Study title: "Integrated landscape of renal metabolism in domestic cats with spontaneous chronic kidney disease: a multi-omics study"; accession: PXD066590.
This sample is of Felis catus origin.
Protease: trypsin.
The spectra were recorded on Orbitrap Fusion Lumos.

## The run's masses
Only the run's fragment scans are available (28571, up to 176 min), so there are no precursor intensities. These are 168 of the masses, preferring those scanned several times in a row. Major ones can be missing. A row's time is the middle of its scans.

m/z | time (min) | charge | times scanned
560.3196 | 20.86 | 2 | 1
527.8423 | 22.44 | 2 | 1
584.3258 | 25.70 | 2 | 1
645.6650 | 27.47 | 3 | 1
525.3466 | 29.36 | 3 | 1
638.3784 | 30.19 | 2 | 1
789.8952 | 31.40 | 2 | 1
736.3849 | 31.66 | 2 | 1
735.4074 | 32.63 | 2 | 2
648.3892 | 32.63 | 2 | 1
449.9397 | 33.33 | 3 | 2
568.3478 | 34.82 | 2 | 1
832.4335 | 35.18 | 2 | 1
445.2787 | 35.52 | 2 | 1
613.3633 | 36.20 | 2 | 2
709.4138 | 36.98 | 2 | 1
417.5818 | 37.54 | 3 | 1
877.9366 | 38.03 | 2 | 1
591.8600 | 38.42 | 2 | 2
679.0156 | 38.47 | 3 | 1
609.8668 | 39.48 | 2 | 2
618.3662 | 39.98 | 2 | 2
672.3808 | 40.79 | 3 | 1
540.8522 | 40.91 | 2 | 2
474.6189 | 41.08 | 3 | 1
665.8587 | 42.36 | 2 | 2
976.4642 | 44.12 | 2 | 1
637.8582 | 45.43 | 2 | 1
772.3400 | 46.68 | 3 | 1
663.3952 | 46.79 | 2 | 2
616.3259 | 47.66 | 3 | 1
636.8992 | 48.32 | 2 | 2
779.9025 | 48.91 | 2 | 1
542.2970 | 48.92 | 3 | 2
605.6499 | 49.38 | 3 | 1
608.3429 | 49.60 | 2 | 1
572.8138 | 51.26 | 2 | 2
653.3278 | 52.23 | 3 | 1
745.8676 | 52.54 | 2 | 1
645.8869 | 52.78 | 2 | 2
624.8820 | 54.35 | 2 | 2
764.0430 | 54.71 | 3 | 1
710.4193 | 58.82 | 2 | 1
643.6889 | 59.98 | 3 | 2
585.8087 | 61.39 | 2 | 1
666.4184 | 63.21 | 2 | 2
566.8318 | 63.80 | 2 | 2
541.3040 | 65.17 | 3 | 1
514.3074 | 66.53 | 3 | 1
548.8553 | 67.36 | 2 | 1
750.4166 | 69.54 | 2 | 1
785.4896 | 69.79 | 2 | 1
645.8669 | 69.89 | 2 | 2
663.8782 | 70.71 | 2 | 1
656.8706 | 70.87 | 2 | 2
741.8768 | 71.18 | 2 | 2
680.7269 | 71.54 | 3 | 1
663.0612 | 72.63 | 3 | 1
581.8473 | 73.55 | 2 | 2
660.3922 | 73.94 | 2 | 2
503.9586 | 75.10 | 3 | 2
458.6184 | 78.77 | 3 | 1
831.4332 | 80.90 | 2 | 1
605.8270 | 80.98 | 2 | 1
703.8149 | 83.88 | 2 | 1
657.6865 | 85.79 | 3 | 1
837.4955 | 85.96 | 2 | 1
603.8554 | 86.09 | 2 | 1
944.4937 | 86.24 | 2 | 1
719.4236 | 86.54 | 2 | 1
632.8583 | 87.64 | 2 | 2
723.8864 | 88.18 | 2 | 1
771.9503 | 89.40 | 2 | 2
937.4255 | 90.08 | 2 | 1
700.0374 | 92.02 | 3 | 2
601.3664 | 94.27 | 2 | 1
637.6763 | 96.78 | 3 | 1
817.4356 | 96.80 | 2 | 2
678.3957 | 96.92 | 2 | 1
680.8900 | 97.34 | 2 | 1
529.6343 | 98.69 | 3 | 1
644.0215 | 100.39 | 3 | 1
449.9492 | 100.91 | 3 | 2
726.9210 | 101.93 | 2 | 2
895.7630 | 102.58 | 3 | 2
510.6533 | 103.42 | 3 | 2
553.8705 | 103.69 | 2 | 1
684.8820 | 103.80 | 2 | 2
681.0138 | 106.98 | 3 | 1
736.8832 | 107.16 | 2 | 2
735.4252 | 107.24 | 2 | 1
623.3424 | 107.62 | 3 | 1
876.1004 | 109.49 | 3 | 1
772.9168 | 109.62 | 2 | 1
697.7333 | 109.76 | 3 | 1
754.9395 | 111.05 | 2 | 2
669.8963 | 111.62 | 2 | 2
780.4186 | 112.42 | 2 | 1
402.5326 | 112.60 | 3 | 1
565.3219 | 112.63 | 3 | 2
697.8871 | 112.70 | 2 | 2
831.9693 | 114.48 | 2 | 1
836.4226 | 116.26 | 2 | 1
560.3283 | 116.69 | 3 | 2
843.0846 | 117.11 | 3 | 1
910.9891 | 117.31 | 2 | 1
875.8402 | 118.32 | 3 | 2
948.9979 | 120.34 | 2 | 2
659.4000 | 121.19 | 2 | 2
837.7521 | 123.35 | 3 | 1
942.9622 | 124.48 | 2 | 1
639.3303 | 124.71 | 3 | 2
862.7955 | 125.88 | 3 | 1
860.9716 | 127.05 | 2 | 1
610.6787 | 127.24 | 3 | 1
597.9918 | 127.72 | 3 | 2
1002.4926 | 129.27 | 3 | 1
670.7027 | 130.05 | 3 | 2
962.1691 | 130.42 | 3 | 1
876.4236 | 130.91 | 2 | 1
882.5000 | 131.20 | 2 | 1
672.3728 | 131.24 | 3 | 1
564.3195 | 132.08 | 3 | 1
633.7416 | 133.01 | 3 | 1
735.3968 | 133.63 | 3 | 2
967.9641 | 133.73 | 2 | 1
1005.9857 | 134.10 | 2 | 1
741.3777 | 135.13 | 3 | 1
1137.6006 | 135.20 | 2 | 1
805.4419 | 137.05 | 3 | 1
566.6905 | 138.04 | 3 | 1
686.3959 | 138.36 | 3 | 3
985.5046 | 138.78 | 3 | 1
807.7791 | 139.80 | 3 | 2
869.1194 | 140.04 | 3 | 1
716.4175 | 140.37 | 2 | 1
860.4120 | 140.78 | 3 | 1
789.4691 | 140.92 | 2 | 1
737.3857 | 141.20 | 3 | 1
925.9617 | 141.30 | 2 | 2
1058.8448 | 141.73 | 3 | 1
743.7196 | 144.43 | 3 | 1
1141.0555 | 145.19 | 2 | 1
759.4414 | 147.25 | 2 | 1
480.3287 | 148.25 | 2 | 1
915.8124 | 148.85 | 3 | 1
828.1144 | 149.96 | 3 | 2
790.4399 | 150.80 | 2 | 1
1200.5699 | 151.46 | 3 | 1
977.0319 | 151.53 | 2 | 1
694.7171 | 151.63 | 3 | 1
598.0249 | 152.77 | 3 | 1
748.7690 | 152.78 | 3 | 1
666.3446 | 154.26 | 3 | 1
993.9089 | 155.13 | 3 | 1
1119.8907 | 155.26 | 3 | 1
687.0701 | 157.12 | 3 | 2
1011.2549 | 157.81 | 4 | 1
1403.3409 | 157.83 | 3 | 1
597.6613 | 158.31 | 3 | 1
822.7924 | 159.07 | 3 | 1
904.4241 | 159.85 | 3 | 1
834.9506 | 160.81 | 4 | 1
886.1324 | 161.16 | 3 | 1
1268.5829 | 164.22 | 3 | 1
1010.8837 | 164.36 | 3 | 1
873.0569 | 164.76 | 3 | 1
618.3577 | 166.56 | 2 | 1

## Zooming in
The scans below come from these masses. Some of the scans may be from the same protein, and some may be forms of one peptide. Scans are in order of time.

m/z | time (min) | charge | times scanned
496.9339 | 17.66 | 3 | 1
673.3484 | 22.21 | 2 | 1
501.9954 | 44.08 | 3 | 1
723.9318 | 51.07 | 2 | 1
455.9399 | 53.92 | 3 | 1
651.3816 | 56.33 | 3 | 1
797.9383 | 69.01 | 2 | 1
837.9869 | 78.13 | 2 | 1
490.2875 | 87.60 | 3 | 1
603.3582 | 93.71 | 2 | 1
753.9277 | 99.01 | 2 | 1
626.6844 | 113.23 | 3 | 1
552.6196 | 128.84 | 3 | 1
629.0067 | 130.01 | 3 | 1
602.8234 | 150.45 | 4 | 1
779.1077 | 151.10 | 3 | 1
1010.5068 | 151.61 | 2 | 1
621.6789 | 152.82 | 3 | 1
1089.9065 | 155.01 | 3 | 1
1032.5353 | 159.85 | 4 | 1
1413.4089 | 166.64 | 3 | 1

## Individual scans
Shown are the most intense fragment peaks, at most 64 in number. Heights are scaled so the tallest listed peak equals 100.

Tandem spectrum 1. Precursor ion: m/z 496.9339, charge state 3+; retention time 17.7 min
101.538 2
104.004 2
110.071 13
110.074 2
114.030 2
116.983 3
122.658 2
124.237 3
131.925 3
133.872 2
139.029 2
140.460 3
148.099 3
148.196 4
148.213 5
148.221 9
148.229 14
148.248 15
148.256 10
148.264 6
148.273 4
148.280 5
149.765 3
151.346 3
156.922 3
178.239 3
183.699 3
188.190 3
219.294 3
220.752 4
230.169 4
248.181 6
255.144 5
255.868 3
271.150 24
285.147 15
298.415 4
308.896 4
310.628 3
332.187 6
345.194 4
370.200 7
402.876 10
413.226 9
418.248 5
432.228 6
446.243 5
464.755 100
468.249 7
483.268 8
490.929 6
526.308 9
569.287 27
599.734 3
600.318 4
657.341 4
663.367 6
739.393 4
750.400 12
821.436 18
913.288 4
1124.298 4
Ions assigned:
- 413.226: y3 +HTR
- 526.308: y4 +L
- 663.367: y5 +H
- 332.187: y5^2+
- 750.400: y6 +S
- 821.436: y7 +A
- 345.194: b1 +[TMT6plex]-D
- 432.228: b2 +S
- 569.287: b3 +H
- 285.147: b3^2+
- 739.393: b5 +VA
- 370.200: b5^2+
- 255.144: y4-17^2+
- 490.929: p-18^3+
- 110.071: imm. H
- 230.169: cleaved tag
Candidate peptides: {"[TMT6plex]-DSHVASHLHTR": "99%"}
Protein: Aminomethyltransferase (AMT, A0ABI7ZV58)

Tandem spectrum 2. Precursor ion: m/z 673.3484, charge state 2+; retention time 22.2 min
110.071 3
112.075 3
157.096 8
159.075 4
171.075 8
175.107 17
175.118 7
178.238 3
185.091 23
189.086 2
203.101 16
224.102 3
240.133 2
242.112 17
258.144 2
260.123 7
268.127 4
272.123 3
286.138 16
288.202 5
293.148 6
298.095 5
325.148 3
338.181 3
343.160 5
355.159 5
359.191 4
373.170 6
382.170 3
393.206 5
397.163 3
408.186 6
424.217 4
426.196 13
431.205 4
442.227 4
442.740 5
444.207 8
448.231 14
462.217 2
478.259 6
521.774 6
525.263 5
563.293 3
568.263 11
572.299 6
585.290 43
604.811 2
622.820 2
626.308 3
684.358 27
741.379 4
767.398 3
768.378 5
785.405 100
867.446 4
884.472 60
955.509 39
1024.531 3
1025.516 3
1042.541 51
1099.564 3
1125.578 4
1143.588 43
Ions assigned:
- 175.118: y1 +R
- 288.202: y2 +L
- 448.231: y3 +C[Carbamidomethyl]
- 585.290: y4 +H
- 684.358: y5 +V
- 785.405: y6 +T
- 393.206: y6^2+
- 884.472: y7 +V
- 442.740: y7^2+
- 955.509: y8 +A
- 478.259: y8^2+
- 1042.541: y9 +S
- 521.774: y9^2+
- 1143.588: y10 +T
- 572.299: y10^2+
- 622.820: y11^2+ +T
- 203.101: b2 +TT
- 462.217: b5 +TSA
- 431.205: y3-17
- 568.263: y4-17
- 767.398: y6-18
- 768.378: y6-17
- 867.446: y7-17
- 1024.531: y9-18
- 1025.516: y9-17
- 1125.578: y10-18
- 563.293: y10-18^2+
- 185.091: b2-18
- 286.138: b3-18
- 373.170: b4-18
- 444.207: b5-18
- 175.107: a2
- 159.075: int(SA)
- 171.075: int(TS-18)
- 189.086: int(TS)
- 240.133: int(SAV-18)
- 242.112: int(TSA-18)
- 258.144: int(SAV)
- 260.123: int(TSA)
- 298.095: int(HC[Carbamidomethyl])
- 338.181: int(TVH)
- 359.191: int(TSAV)
- 397.163: int(VHC[Carbamidomethyl])
- 110.071: imm. H
Candidate peptides: {"TTTSAVTVHC[Carbamidomethyl]LR": "99%"}
Protein: Carboxylic ester hydrolase (CES-K1, Q766D7)

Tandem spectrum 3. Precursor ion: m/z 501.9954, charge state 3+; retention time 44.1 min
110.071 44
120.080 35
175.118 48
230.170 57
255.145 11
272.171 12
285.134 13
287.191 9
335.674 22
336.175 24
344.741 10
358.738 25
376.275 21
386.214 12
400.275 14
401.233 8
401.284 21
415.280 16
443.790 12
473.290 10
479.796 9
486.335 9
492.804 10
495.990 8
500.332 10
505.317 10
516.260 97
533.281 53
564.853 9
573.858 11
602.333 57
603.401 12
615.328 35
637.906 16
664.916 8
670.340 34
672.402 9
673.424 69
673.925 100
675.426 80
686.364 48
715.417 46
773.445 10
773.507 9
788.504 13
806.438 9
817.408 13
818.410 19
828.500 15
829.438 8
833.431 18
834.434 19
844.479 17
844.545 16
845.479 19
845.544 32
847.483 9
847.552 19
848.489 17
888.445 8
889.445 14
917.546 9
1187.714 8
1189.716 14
Ions assigned:
- 376.275: y1 +K[TMT6plex]
- 505.317: y2 +E
- 675.426: y4 +GL
- 788.504: y5 +L
- 917.546: y6 +E
- 358.738: b2^2+ +[TMT6plex]-K[TMT6plex]E
- 415.280: b3^2+ +L
- 443.790: b4^2+ +G
- 500.332: b5^2+ +L
- 564.853: b6^2+ +E
- 495.990: p-18^3+
- 230.170: cleaved tag
Candidate peptides: {"[TMT6plex]-K[TMT6plex]ELGLEK[TMT6plex]": "90%"}
Protein: Lon protease homolog, mitochondrial (LONP1, A0ABI7ZML1)
Another precursor seems to contribute: [TMT6plex]-GNDVAFHFNPR (3+, m/z 501.60): y1 175.118, y2 272.171, y3 386.214, b2 401.233, b3 516.260, y4 533.281, b4 615.328, y5 670.340, b5 686.364, y6 817.408, b6 833.431, y7 888.445

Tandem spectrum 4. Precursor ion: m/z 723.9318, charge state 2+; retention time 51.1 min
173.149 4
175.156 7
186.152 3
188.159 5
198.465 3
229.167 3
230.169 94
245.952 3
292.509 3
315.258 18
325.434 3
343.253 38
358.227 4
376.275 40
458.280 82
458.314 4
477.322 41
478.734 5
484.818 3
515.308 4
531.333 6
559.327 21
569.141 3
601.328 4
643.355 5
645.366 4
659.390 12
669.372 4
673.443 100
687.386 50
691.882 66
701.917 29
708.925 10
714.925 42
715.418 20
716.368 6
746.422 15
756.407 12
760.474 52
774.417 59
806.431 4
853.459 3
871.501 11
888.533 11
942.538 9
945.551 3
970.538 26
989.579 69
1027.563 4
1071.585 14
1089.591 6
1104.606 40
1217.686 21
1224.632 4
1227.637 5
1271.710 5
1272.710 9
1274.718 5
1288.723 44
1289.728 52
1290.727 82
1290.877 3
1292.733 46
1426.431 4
Ions assigned:
- 376.275: y1 +K[TMT6plex]
- 477.322: y2 +T
- 673.443: y4 +PV
- 760.474: y5 +S
- 888.533: y6 +Q
- 989.579: y7 +T
- 1104.606: y8 +D
- 343.253: b1 +[TMT6plex]-L
- 458.280: b2 +D
- 559.327: b3 +T
- 687.386: b4 +Q
- 774.417: b5 +S
- 970.538: b7 +PV
- 1071.585: b8 +T
- 871.501: y6-17
- 669.372: b4-18
- 756.407: b5-18
- 853.459: b6-18
- 315.258: a1
- 531.333: a3
- 659.390: a4
- 746.422: a5
- 942.538: a7
- 714.925: p-18^2+
- 715.418: p-17^2+
- 230.169: cleaved tag
Candidate peptides: {"[TMT6plex]-LDTQSPVTK[TMT6plex]": "99%"}
Protein: Pyridine nucleotide-disulfide oxidoreductase domain-containing protein 2 (PYROXD2, A0ABI7YAR8)

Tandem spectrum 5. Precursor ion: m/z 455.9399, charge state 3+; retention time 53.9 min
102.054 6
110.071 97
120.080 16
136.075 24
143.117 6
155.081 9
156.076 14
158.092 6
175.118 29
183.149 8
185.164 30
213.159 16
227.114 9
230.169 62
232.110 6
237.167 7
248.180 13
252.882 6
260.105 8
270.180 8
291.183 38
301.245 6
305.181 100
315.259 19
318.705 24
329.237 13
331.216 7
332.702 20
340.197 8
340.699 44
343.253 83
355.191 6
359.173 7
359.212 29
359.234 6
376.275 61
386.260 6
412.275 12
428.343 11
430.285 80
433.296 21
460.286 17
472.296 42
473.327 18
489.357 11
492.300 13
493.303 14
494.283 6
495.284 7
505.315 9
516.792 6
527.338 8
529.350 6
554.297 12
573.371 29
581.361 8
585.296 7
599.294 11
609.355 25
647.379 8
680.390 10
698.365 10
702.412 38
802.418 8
Ions assigned:
- 175.118: y1 +R
- 460.286: y4 +TAL
- 573.371: y5 +L
- 702.412: y6 +E
- 343.253: b1 +[TMT6plex]-L
- 430.285: b2 +S
- 527.338: b3 +P
- 332.702: b4^2+ +H
- 158.092: y1-17
- 412.275: b2-18
- 495.284: b7-18^2+
- 315.259: a1
- 102.054: imm. E
- 110.071: imm. H
- 230.169: cleaved tag
Candidate peptides: {"[TMT6plex]-LSPHELTALR": "99%"}
Protein: Microtubule actin crosslinking factor 1 (MACF1, A0ABI8AGN4)

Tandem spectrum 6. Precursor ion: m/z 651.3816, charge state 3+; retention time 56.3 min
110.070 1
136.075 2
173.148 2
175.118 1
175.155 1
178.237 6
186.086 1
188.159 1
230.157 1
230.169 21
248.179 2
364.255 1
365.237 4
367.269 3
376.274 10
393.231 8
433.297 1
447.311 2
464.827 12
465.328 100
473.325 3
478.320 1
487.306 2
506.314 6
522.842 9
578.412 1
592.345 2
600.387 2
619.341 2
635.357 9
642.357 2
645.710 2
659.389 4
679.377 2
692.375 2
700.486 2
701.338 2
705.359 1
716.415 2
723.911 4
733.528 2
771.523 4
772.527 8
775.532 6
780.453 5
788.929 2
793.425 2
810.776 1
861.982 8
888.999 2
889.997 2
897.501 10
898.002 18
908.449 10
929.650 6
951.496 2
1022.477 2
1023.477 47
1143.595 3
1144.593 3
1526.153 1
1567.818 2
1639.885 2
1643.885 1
Ions assigned:
- 376.274: y1 +K[TMT6plex]
- 733.528: y2 +K[TMT6plex]
- 367.269: y2^2+
- 929.650: y4 +PV
- 465.328: y4^2+
- 522.842: y5^2+ +D
- 659.389: y8^2+ +GTD
- 723.911: y9^2+ +E
- 780.453: y10^2+ +L
- 393.231: b1 +[TMT6plex]-Y
- 506.314: b2 +L
- 635.357: b3 +E
- 692.375: b4 +G
- 793.425: b5 +T
- 908.449: b6 +D
- 1023.477: b7 +D
- 788.929: b10^2+ +PVK[TMT6plex]
- 365.237: a1
- 478.320: a2
- 136.075: imm. Y
- 230.169: cleaved tag
Candidate peptides: {"[TMT6plex]-YLEGTDDPVK[TMT6plex]K[TMT6plex]": "99%"}
Protein: Carboxylic ester hydrolase (CES-K1, Q766D7)

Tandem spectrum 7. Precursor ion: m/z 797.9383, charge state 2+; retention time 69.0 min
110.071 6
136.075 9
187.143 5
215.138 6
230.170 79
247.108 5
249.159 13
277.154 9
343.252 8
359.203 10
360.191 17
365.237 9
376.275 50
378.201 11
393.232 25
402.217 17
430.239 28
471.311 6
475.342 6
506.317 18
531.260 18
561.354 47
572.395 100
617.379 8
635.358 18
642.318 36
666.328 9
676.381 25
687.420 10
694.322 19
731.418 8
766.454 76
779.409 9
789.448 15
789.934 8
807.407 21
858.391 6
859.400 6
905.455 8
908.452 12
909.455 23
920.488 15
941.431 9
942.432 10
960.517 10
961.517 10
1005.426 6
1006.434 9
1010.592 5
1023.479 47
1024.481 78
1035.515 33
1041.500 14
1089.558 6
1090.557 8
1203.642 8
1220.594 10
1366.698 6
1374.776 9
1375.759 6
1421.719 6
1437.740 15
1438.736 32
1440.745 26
Against scan 6, the neutral mass is about 357.26 Da lighter. Recurring here: scan 6's b1, b2, b3, b6, b7 and y1. Shifted by that mass: that scan's y4 to 572.395 (y3 here).
Ions assigned:
- 376.275: y1 +K[TMT6plex]
- 475.342: y2 +V
- 572.395: y3 +P
- 687.420: y4 +D
- 960.517: y7 +GTD
- 1089.558: y8 +E
- 393.232: b1 +[TMT6plex]-Y
- 506.317: b2 +L
- 635.358: b3 +E
- 908.452: b6 +GTD
- 1023.479: b7 +D
- 365.237: a1
- 136.075: imm. Y
- 230.170: cleaved tag
- 961.517: y7 isotope
Candidate peptides: {"[TMT6plex]-YLEGTDDPVK[TMT6plex]": "99%"}
Protein: Carboxylic ester hydrolase (CES-K1, Q766D7)

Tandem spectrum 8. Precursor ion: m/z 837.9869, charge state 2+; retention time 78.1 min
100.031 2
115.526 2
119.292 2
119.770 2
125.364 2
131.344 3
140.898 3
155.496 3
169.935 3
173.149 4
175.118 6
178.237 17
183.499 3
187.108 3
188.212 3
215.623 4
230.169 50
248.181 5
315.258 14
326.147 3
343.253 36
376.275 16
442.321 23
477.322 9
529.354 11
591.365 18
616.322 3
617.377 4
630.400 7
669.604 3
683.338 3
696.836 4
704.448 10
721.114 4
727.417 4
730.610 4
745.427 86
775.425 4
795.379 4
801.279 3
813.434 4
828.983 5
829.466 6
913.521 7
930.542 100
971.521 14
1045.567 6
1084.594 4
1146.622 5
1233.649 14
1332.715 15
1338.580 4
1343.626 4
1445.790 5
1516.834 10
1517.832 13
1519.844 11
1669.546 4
Ions assigned:
- 376.275: y1 +K[TMT6plex]
- 477.322: y2 +T
- 591.365: y3 +N
- 704.448: y4 +I
- 930.542: y6 +PE
- 1045.567: y7 +D
- 1146.622: y8 +T
- 1233.649: y9 +S
- 1332.715: y10 +V
- 343.253: b1 +[TMT6plex]-L
- 442.321: b2 +V
- 529.354: b3 +S
- 630.400: b4 +T
- 745.427: b5 +D
- 971.521: b7 +PE
- 913.521: y6-17
- 727.417: b5-18
- 315.258: a1
- 828.983: p-18^2+
- 829.466: p-17^2+
- 187.108: int(VS)
- 230.169: cleaved tag
Candidate peptides: {"[TMT6plex]-LVSTDPEINTK[TMT6plex]": "99%"}
Protein: Nuclear migration protein nudC (NUDC, A0ABI8A7A7)

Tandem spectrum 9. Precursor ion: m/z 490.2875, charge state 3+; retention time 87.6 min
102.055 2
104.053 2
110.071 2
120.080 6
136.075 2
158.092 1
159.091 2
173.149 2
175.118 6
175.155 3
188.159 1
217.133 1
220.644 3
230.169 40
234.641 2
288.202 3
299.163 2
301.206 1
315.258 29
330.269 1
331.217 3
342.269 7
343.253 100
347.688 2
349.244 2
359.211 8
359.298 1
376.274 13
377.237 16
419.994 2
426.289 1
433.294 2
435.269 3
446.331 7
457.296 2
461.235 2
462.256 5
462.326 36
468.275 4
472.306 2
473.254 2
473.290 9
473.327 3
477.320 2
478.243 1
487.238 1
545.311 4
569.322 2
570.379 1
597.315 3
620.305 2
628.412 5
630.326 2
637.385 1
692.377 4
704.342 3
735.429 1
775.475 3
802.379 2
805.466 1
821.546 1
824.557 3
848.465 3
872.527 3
Ions assigned:
- 175.118: y1 +R
- 288.202: y2 +L
- 628.412: y5 +NLL
- 775.475: y6 +F
- 872.527: y7 +P
- 331.217: b1 +[TMT6plex]-T
- 468.275: b2 +H
- 234.641: b2^2+
- 597.315: b3 +E
- 299.163: b3^2+
- 347.688: b4^2+ +P
- 478.243: b6^2+ +FN
- 158.092: y1-17
- 569.322: a3
- 102.055: imm. E
- 110.071: imm. H
- 120.080: imm. F
- 230.169: cleaved tag
Candidate peptides: {"[TMT6plex]-THEPFNLLLR": "90%"}
Protein: Dehydrogenase/reductase 13 (DHRS13, A0ABI8AM45)

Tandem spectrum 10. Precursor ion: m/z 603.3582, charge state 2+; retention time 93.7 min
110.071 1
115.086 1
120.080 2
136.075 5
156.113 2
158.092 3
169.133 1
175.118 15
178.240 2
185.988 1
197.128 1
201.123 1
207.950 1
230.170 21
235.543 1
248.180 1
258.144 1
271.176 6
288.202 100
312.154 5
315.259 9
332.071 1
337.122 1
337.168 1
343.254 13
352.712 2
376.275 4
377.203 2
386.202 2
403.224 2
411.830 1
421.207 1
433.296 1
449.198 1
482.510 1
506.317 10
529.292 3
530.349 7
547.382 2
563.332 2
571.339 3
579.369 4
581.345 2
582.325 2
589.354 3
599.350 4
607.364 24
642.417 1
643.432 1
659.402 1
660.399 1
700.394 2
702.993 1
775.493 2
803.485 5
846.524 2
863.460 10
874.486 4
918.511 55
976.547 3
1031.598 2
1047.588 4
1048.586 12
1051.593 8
Ions assigned:
- 175.118: y1 +R
- 288.202: y2 +L
- 403.224: y3 +D
- 599.350: y5 +PV
- 700.394: y6 +T
- 863.460: y7 +Y
- 343.254: b1 +[TMT6plex]-I
- 506.317: b2 +Y
- 607.364: b3 +T
- 803.485: b5 +PV
- 918.511: b6 +D
- 1031.598: b7 +L
- 158.092: y1-17
- 271.176: y2-17
- 386.202: y3-17
- 581.345: y5-18
- 582.325: y5-17
- 589.354: b3-18
- 315.259: a1
- 579.369: a3
- 775.493: a5
- 169.133: int(PV-28)
- 197.128: int(PV)
- 312.154: int(PVD)
- 136.075: imm. Y
- 230.170: cleaved tag
Candidate peptides: {"[TMT6plex]-IYTPVDLR": "99%"}
Protein: Carboxylic ester hydrolase (CES-K1, Q766D7)

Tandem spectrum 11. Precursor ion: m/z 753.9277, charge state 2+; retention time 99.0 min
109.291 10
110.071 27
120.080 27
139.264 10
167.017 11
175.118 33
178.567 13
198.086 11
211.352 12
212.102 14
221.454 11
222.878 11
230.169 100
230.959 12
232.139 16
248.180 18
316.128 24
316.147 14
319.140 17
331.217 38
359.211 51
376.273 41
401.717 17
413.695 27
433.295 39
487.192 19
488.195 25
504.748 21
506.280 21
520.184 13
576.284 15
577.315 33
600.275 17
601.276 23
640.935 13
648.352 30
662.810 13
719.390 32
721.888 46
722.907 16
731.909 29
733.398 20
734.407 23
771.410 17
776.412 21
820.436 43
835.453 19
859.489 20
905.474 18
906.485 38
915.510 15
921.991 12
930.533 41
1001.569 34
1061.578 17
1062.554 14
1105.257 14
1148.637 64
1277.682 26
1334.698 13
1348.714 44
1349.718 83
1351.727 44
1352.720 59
Ions assigned:
- 175.118: y1 +R
- 232.139: y2 +G
- 859.489: y8
- 930.533: y9 +A
- 1001.569: y10 +A
- 1148.637: y11 +F
- 359.211: b1 +[TMT6plex]-E
- 506.280: b2 +F
- 577.315: b3 +A
- 648.352: b4 +A
- 719.390: b5 +A
- 820.436: b6 +T
- 1061.578: b8 +IQ
- 915.510: b7-18
- 331.217: a1
- 120.080: imm. F
- 230.169: cleaved tag
Candidate peptides: {"[TMT6plex]-EFAAATIQTIGR": "99%"}
Protein: AP-3 complex subunit beta (AP3B1, A0ABI7Y2X3)

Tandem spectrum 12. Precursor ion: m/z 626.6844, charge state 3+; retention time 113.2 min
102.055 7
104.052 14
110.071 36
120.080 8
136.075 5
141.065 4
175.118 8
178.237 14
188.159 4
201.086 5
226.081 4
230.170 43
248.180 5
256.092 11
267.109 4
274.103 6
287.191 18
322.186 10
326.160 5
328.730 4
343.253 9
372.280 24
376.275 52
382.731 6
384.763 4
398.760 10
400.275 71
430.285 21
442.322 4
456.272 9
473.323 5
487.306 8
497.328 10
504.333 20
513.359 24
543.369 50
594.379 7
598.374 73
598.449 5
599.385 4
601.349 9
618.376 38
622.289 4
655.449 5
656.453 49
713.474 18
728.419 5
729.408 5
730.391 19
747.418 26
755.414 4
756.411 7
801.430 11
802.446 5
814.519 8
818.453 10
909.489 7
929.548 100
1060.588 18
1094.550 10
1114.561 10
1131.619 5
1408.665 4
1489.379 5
Ions assigned:
- 376.275: y1 +K[TMT6plex]
- 504.333: y2 +Q
- 618.376: y3 +N
- 747.418: y4 +E
- 818.453: y5 +A
- 430.285: b2 +[TMT6plex]-SL
- 543.369: b3 +L
- 656.453: b4 +L
- 713.474: b5 +G
- 814.519: b6 +T
- 929.548: b7 +D
- 1060.588: b8 +M
- 1131.619: b9 +A
- 487.306: y2-17
- 601.349: y3-17
- 729.408: y4-18
- 730.391: y4-17
- 801.430: y5-17
- 201.086: int(AE)
- 256.092: int(GTD-18)
- 274.103: int(GTD)
- 102.055: imm. E
- 104.052: imm. M
- 230.170: cleaved tag
Candidate peptides: {"[TMT6plex]-SLLLGTDMAENQK[TMT6plex]": "99%"}
Protein: Pyridine nucleotide-disulfide oxidoreductase domain-containing protein 2 (PYROXD2, A0ABI7YAR8)

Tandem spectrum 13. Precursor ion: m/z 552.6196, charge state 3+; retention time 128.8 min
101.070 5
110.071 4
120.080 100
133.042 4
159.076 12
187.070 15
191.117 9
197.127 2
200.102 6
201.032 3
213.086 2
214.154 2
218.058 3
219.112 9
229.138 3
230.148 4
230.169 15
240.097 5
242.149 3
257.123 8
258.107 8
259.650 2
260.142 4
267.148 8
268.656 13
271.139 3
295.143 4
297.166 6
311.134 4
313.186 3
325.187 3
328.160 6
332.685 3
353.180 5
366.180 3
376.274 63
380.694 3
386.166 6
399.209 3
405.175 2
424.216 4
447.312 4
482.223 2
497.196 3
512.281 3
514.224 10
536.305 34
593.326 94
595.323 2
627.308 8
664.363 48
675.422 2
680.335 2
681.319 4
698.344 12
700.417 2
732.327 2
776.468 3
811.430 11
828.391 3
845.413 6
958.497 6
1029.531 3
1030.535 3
Ions assigned:
- 376.274: y1 +K[TMT6plex]
- 536.305: y2 +C[Carbamidomethyl]
- 268.656: y2^2+
- 593.326: y3 +G
- 297.166: y3^2+
- 664.363: y4 +A
- 332.685: y4^2+
- 811.430: y5 +F
- 958.497: y6 +F
- 1029.531: y7 +A
- 187.070: b2 +DA
- 258.107: b3 +A
- 386.166: b4 +Q
- 514.224: b5 +Q
- 627.308: b6 +I
- 698.344: b7 +A
- 845.413: b8 +F
- 260.142: y2-17^2+
- 240.097: b3-18
- 497.196: b5-17
- 680.335: b7-18
- 681.319: b7-17
- 828.391: b8-17
- 159.076: a2
- 191.117: int(AF-28)
- 200.102: int(AQ)
- 214.154: int(QI-28)
- 218.058: int(GC[Carbamidomethyl])
- 219.112: int(AF)
- 242.149: int(QI)
- 257.123: int(QQ)
- 267.148: int(FF-28)
- 271.139: int(AAQ)
- 295.143: int(FF)
- 313.186: int(QIA)
- 328.160: int(AQQ)
- 366.180: int(AFF)
- 101.070: imm. Q
- 120.080: imm. F
- 133.042: imm. C(cam)
- 230.169: cleaved tag
- 1030.535: y7 isotope
Candidate peptides: {"DAAQQIAFFAGC[Carbamidomethyl]K[TMT6plex]": "99%"}
Protein: Carboxylic ester hydrolase (CES-K1, Q766D7)

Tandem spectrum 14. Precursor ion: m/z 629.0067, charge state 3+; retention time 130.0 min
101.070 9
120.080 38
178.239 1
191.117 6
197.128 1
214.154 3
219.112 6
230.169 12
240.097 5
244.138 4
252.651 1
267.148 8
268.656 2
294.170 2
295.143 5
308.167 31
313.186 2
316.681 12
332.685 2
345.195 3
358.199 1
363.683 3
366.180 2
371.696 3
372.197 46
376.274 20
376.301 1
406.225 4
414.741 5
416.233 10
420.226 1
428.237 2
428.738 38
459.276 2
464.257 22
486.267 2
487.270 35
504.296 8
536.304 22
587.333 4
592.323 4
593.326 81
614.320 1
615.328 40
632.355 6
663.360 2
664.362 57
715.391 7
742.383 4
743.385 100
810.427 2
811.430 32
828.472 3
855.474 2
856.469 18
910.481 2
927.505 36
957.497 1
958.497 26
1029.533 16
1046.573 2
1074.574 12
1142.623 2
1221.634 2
Compared with scan 13, the neutral mass is about 229.16 Da heavier. Recurring here: scan 13's y2, y2^2+, y3, y4, y4^2+, y5, y6 and y7. Shifted by that mass: that scan's b2 to 416.233, b3 to 487.270, b4 to 615.328, b5 to 743.385, b6 to 856.469.
Ions assigned:
- 376.274: y1 +K[TMT6plex]
- 536.304: y2 +C[Carbamidomethyl]
- 268.656: y2^2+
- 593.326: y3 +G
- 664.362: y4 +A
- 332.685: y4^2+
- 811.430: y5 +F
- 958.497: y6 +F
- 1029.533: y7 +A
- 1142.623: y8 +I
- 345.195: b1 +[TMT6plex]-D
- 416.233: b2 +A
- 487.270: b3 +A
- 615.328: b4 +Q
- 743.385: b5 +Q
- 856.469: b6 +I
- 927.505: b7 +A
- 1074.574: b8 +F
- 1221.634: b9 +F
- 910.481: b7-17
- 459.276: a3
- 587.333: a4
- 715.391: a5
- 828.472: a6
- 1046.573: a8
- 191.117: int(AF-28)
- 219.112: int(AF)
- 267.148: int(FF-28)
- 295.143: int(FF)
- 313.186: int(QIA)
- 366.180: int(AFF)
- 101.070: imm. Q
- 120.080: imm. F
- 230.169: cleaved tag
Candidate peptides: {"[TMT6plex]-DAAQQIAFFAGC[Carbamidomethyl]K[TMT6plex]": "99%"}
Protein: Carboxylic ester hydrolase (CES-K1, Q766D7)

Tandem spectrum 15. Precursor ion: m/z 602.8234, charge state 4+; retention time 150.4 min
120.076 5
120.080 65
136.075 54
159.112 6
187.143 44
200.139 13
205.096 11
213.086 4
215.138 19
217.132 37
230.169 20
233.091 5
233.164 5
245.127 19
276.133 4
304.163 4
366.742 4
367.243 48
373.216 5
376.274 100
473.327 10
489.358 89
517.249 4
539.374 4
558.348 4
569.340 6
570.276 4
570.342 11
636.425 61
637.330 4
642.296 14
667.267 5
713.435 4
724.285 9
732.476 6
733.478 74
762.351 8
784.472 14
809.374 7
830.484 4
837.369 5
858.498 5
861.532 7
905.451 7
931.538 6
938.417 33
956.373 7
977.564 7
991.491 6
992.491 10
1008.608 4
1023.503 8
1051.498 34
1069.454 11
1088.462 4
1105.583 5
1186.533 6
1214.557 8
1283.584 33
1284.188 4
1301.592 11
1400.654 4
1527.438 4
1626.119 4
Ions assigned:
- 376.274: y1 +K[TMT6plex]
- 489.358: y2 +L
- 636.425: y3 +F
- 733.478: y4 +P
- 367.243: y4^2+
- 861.532: y6 +GA
- 1008.608: y7 +F
- 215.138: b2 +TL
- 637.330: b6
- 809.374: b8 +GD
- 938.417: b9 +E
- 1051.498: b10 +L
- 1214.557: b11 +Y
- 1301.592: b12 +S
- 1400.654: b13 +V
- 517.249: b10-18^2+
- 1283.584: b12-18
- 642.296: b12-18^2+
- 187.143: a2
- 1023.503: a10
- 205.096: int(FG)
- 217.132: int(PF-28)
- 245.127: int(PF)
- 276.133: int(FGA)
- 304.163: int(VFG)
- 120.080: imm. F
- 136.075: imm. Y
- 230.169: cleaved tag
Candidate peptides: {"TLIGDHGDELYSVFGAPFLK[TMT6plex]": "99%"}
Protein: Carboxylic ester hydrolase (CES-K1, Q766D7)

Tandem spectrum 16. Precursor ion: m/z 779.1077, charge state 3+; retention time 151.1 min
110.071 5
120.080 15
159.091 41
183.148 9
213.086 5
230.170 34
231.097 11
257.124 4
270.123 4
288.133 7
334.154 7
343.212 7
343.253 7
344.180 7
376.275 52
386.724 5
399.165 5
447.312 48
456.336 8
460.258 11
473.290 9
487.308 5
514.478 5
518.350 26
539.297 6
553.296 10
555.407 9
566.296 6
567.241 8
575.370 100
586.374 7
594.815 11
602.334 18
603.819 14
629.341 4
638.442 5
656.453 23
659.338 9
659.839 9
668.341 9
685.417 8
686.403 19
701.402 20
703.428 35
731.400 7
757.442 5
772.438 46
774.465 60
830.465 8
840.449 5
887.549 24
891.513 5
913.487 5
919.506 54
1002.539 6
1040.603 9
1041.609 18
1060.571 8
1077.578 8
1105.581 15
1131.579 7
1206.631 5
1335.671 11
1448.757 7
Ions assigned:
- 376.275: y1 +K[TMT6plex]
- 447.312: y2 +A
- 518.350: y3 +A
- 575.370: y4 +G
- 703.428: y5 +Q
- 774.465: y6 +A
- 887.549: y7 +L
- 473.290: b2 +DK[TMT6plex]
- 602.334: b3 +E
- 701.402: b4 +V
- 772.438: b5 +A
- 386.724: b5^2+
- 919.506: b6 +F
- 460.258: b6^2+
- 1105.581: b7 +W
- 553.296: b7^2+
- 1206.631: b8 +T
- 603.819: b8^2+
- 1335.671: b9 +E
- 668.341: b9^2+
- 1448.757: b10 +L
- 686.403: y5-17
- 757.442: y6-17
- 594.815: b8-18^2+
- 659.338: b9-18^2+
- 891.513: a6
- 213.086: int(TE-18)
- 231.097: int(TE)
- 257.124: int(AQG)
- 270.123: int(WT-18)
- 288.133: int(WT)
- 334.154: int(FW)
- 344.180: int(TEL)
- 487.308: int(K[TMT6plex]E)
- 586.374: int(K[TMT6plex]EV)
- 120.080: imm. F
- 159.091: imm. W
- 230.170: cleaved tag
- 659.839: b9-18^2+ isotope
Candidate peptides: {"DK[TMT6plex]EVAFWTELLAQGAAK[TMT6plex]": "99%"}
Protein: Carboxylic ester hydrolase (CES-K1, Q766D7)

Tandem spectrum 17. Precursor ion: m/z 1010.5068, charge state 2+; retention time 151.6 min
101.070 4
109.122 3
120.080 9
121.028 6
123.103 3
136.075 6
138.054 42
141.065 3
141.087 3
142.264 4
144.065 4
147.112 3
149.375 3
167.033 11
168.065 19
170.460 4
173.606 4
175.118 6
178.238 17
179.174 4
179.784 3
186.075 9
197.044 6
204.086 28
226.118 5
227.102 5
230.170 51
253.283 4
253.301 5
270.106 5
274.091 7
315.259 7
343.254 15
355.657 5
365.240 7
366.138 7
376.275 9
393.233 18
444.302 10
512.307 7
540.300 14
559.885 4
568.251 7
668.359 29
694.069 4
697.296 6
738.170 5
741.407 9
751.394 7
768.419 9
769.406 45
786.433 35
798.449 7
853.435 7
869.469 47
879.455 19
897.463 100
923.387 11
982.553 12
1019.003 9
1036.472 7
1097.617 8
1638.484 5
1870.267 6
Ions assigned:
- 175.118: y1 +R
- 568.251: y4 +FMD
- 697.296: y5 +E
- 923.387: y7 +PE
- 1036.472: y8 +L
- 343.254: b1 +[TMT6plex]-L
- 444.302: b2 +T
- 798.449: b5 +PQE
- 1097.617: b7 +WL
- 315.259: a1
- 101.070: imm. Q
- 120.080: imm. F
- 230.170: cleaved tag
Candidate peptides: {"[TMT6plex]-LTPQEWLPEEFMDR": "90%"}
Protein: Pyridine nucleotide-disulfide oxidoreductase domain-containing protein 2 (PYROXD2, A0ABI7YAR8)

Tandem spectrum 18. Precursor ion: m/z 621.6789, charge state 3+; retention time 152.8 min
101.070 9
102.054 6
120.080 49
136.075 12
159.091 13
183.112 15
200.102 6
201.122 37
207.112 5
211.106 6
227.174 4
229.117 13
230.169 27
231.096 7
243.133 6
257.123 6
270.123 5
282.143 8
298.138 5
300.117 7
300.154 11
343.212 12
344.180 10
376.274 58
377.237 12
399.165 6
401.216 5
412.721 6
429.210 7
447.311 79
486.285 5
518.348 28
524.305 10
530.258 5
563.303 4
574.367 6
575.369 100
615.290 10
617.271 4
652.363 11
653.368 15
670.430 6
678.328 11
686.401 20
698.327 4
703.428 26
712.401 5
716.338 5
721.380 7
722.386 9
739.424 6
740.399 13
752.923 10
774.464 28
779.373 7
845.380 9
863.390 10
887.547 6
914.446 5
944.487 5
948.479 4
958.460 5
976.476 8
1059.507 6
Compared with scan 16, this peptide measures about 472.29 Da lighter. Recurring here: scan 16's y1, y2, y3, y4, y5, y6 and y7. Shifted by that mass: scan 16's b4 to 229.117 (b2 here), b5 to 300.154 (b3 here), b9 to 863.390 (b7 here), b10 to 976.476 (b8 here).
Ions assigned:
- 376.274: y1 +K[TMT6plex]
- 447.311: y2 +A
- 518.348: y3 +A
- 575.369: y4 +G
- 703.428: y5 +Q
- 774.464: y6 +A
- 887.547: y7 +L
- 229.117: b2 +EV
- 300.154: b3 +A
- 863.390: b7
- 976.476: b8 +L
- 686.401: y5-17
- 211.106: b2-18
- 282.143: b3-18
- 429.210: b4-18
- 615.290: b5-18
- 716.338: b6-18
- 845.380: b7-18
- 958.460: b8-18
- 102.054: a1
- 201.122: a2
- 948.479: a8
- 200.102: int(AQ)
- 227.174: int(LL)
- 231.096: int(TE)
- 243.133: int(EL)
- 257.123: int(AQG)
- 344.180: int(TEL)
- 530.258: int(WTEL)
- 101.070: imm. Q
- 120.080: imm. F
- 159.091: imm. W
- 230.169: cleaved tag
Candidate peptides: {"EVAFWTELLAQGAAK[TMT6plex]": "99%"}
Protein: Carboxylic ester hydrolase (CES-K1, Q766D7)

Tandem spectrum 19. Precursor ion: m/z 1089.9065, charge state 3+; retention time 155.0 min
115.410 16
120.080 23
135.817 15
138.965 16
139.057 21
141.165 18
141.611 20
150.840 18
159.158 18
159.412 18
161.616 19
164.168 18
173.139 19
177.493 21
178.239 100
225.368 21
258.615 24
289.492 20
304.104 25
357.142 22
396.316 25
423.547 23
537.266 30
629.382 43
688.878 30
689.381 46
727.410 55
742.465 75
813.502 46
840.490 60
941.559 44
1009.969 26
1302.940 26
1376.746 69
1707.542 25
Ions assigned: none
Candidate peptides: no peptide assigned

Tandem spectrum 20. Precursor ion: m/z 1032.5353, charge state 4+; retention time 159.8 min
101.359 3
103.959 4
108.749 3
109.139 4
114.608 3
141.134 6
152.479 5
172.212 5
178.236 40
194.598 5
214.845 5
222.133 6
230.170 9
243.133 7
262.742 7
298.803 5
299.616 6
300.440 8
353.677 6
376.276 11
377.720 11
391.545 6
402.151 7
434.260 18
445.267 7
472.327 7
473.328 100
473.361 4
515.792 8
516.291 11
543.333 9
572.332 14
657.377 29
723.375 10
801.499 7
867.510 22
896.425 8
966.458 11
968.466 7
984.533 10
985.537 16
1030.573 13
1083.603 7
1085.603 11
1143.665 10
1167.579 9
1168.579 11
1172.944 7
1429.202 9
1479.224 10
Ions assigned:
- 376.276: y1 +K[TMT6plex]
- 473.328: y2 +P
- 801.499: y5 +TNI
- 543.333: b3 +[TMT6plex]-VVD
- 657.377: b4 +N
- 867.510: b6 +PI
- 1030.573: b7 +Y
- 1143.665: b8 +L
- 230.170: cleaved tag
Candidate peptides: {"[TMT6plex]-VVDNPIYLSDMGAALTGAESHELQDVLEETNIPK[TMT6plex]": "60%", "something else": "40%"}
Protein: Lon protease homolog, mitochondrial (LONP1, A0ABI7ZML1), if the peptide is right

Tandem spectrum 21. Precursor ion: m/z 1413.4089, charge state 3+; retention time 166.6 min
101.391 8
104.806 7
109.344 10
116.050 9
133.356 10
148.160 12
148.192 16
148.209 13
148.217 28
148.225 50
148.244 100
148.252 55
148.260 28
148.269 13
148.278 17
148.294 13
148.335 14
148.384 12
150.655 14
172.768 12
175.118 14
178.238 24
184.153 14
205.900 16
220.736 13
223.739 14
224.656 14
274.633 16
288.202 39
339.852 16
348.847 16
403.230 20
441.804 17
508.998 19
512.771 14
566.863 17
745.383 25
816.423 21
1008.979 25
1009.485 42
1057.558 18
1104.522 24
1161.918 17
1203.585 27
Ions assigned:
- 175.118: y1 +R
- 288.202: y2 +L
- 403.230: y3 +D
- 745.383: y7
- 816.423: y8 +A
- 1057.558: y10 +LQ
- 1104.522: b8
- 1203.585: b9 +V
Candidate peptides: {"[TMT6plex]-ELQNMGSDVSLEVVDNGLLALQGPTAAQVLQAGVADDLR at M+2": "55%", "something else": "45%"}
Protein: Aminomethyltransferase (AMT, A0ABI7ZV58), if the peptide is right

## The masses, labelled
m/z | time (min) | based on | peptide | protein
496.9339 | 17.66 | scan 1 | [TMT6plex]-DSHVASHLHTR | AMT
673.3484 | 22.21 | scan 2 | TTTSAVTVHC[Carbamidomethyl]LR | CES-K1
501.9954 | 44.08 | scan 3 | [TMT6plex]-K[TMT6plex]ELGLEK[TMT6plex] | LONP1
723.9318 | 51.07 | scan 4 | [TMT6plex]-LDTQSPVTK[TMT6plex] | PYROXD2
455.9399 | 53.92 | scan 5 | [TMT6plex]-LSPHELTALR | MACF1
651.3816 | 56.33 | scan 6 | [TMT6plex]-YLEGTDDPVK[TMT6plex]K[TMT6plex] | CES-K1
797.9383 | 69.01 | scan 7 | [TMT6plex]-YLEGTDDPVK[TMT6plex] | CES-K1
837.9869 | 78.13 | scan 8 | [TMT6plex]-LVSTDPEINTK[TMT6plex] | NUDC
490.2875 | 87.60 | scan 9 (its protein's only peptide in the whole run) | [TMT6plex]-THEPFNLLLR | DHRS13 (rests on one peptide)
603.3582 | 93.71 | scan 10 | [TMT6plex]-IYTPVDLR | CES-K1
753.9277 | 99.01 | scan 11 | [TMT6plex]-EFAAATIQTIGR | AP3B1
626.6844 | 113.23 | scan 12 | [TMT6plex]-SLLLGTDMAENQK[TMT6plex] | PYROXD2
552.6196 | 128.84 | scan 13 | DAAQQIAFFAGC[Carbamidomethyl]K[TMT6plex] | CES-K1
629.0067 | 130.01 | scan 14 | [TMT6plex]-DAAQQIAFFAGC[Carbamidomethyl]K[TMT6plex] | CES-K1
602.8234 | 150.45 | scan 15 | TLIGDHGDELYSVFGAPFLK[TMT6plex] | CES-K1
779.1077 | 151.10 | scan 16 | DK[TMT6plex]EVAFWTELLAQGAAK[TMT6plex] | CES-K1
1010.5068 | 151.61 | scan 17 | [TMT6plex]-LTPQEWLPEEFMDR | PYROXD2
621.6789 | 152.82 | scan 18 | EVAFWTELLAQGAAK[TMT6plex] | CES-K1
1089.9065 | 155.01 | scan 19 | no label | -
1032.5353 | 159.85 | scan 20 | [TMT6plex]-VVDNPIYLSDMGAALTGAESHELQDVLEETNIPK[TMT6plex] (uncertain) | LONP1, if the peptide is right
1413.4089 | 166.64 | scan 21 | [TMT6plex]-ELQNMGSDVSLEVVDNGLLALQGPTAAQVLQAGVADDLR at M+2 (uncertain) | AMT, if the peptide is right

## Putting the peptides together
- Scans 2, 6, 7, 10, 13, 14, 15, 16 and 18: 8 peptides of Carboxylic ester hydrolase (CES-K1, Q766D7). These scans cover residues 122-129, 263-287, 402-412, 462-481 and 540-556 of its 566 residues.
- Scans 4, 12 and 17: 3 peptides of Pyridine nucleotide-disulfide oxidoreductase domain-containing protein 2 (PYROXD2, A0ABI7YAR8). These scans cover residues 134-146, 351-364 and 368-376 of its 581 residues.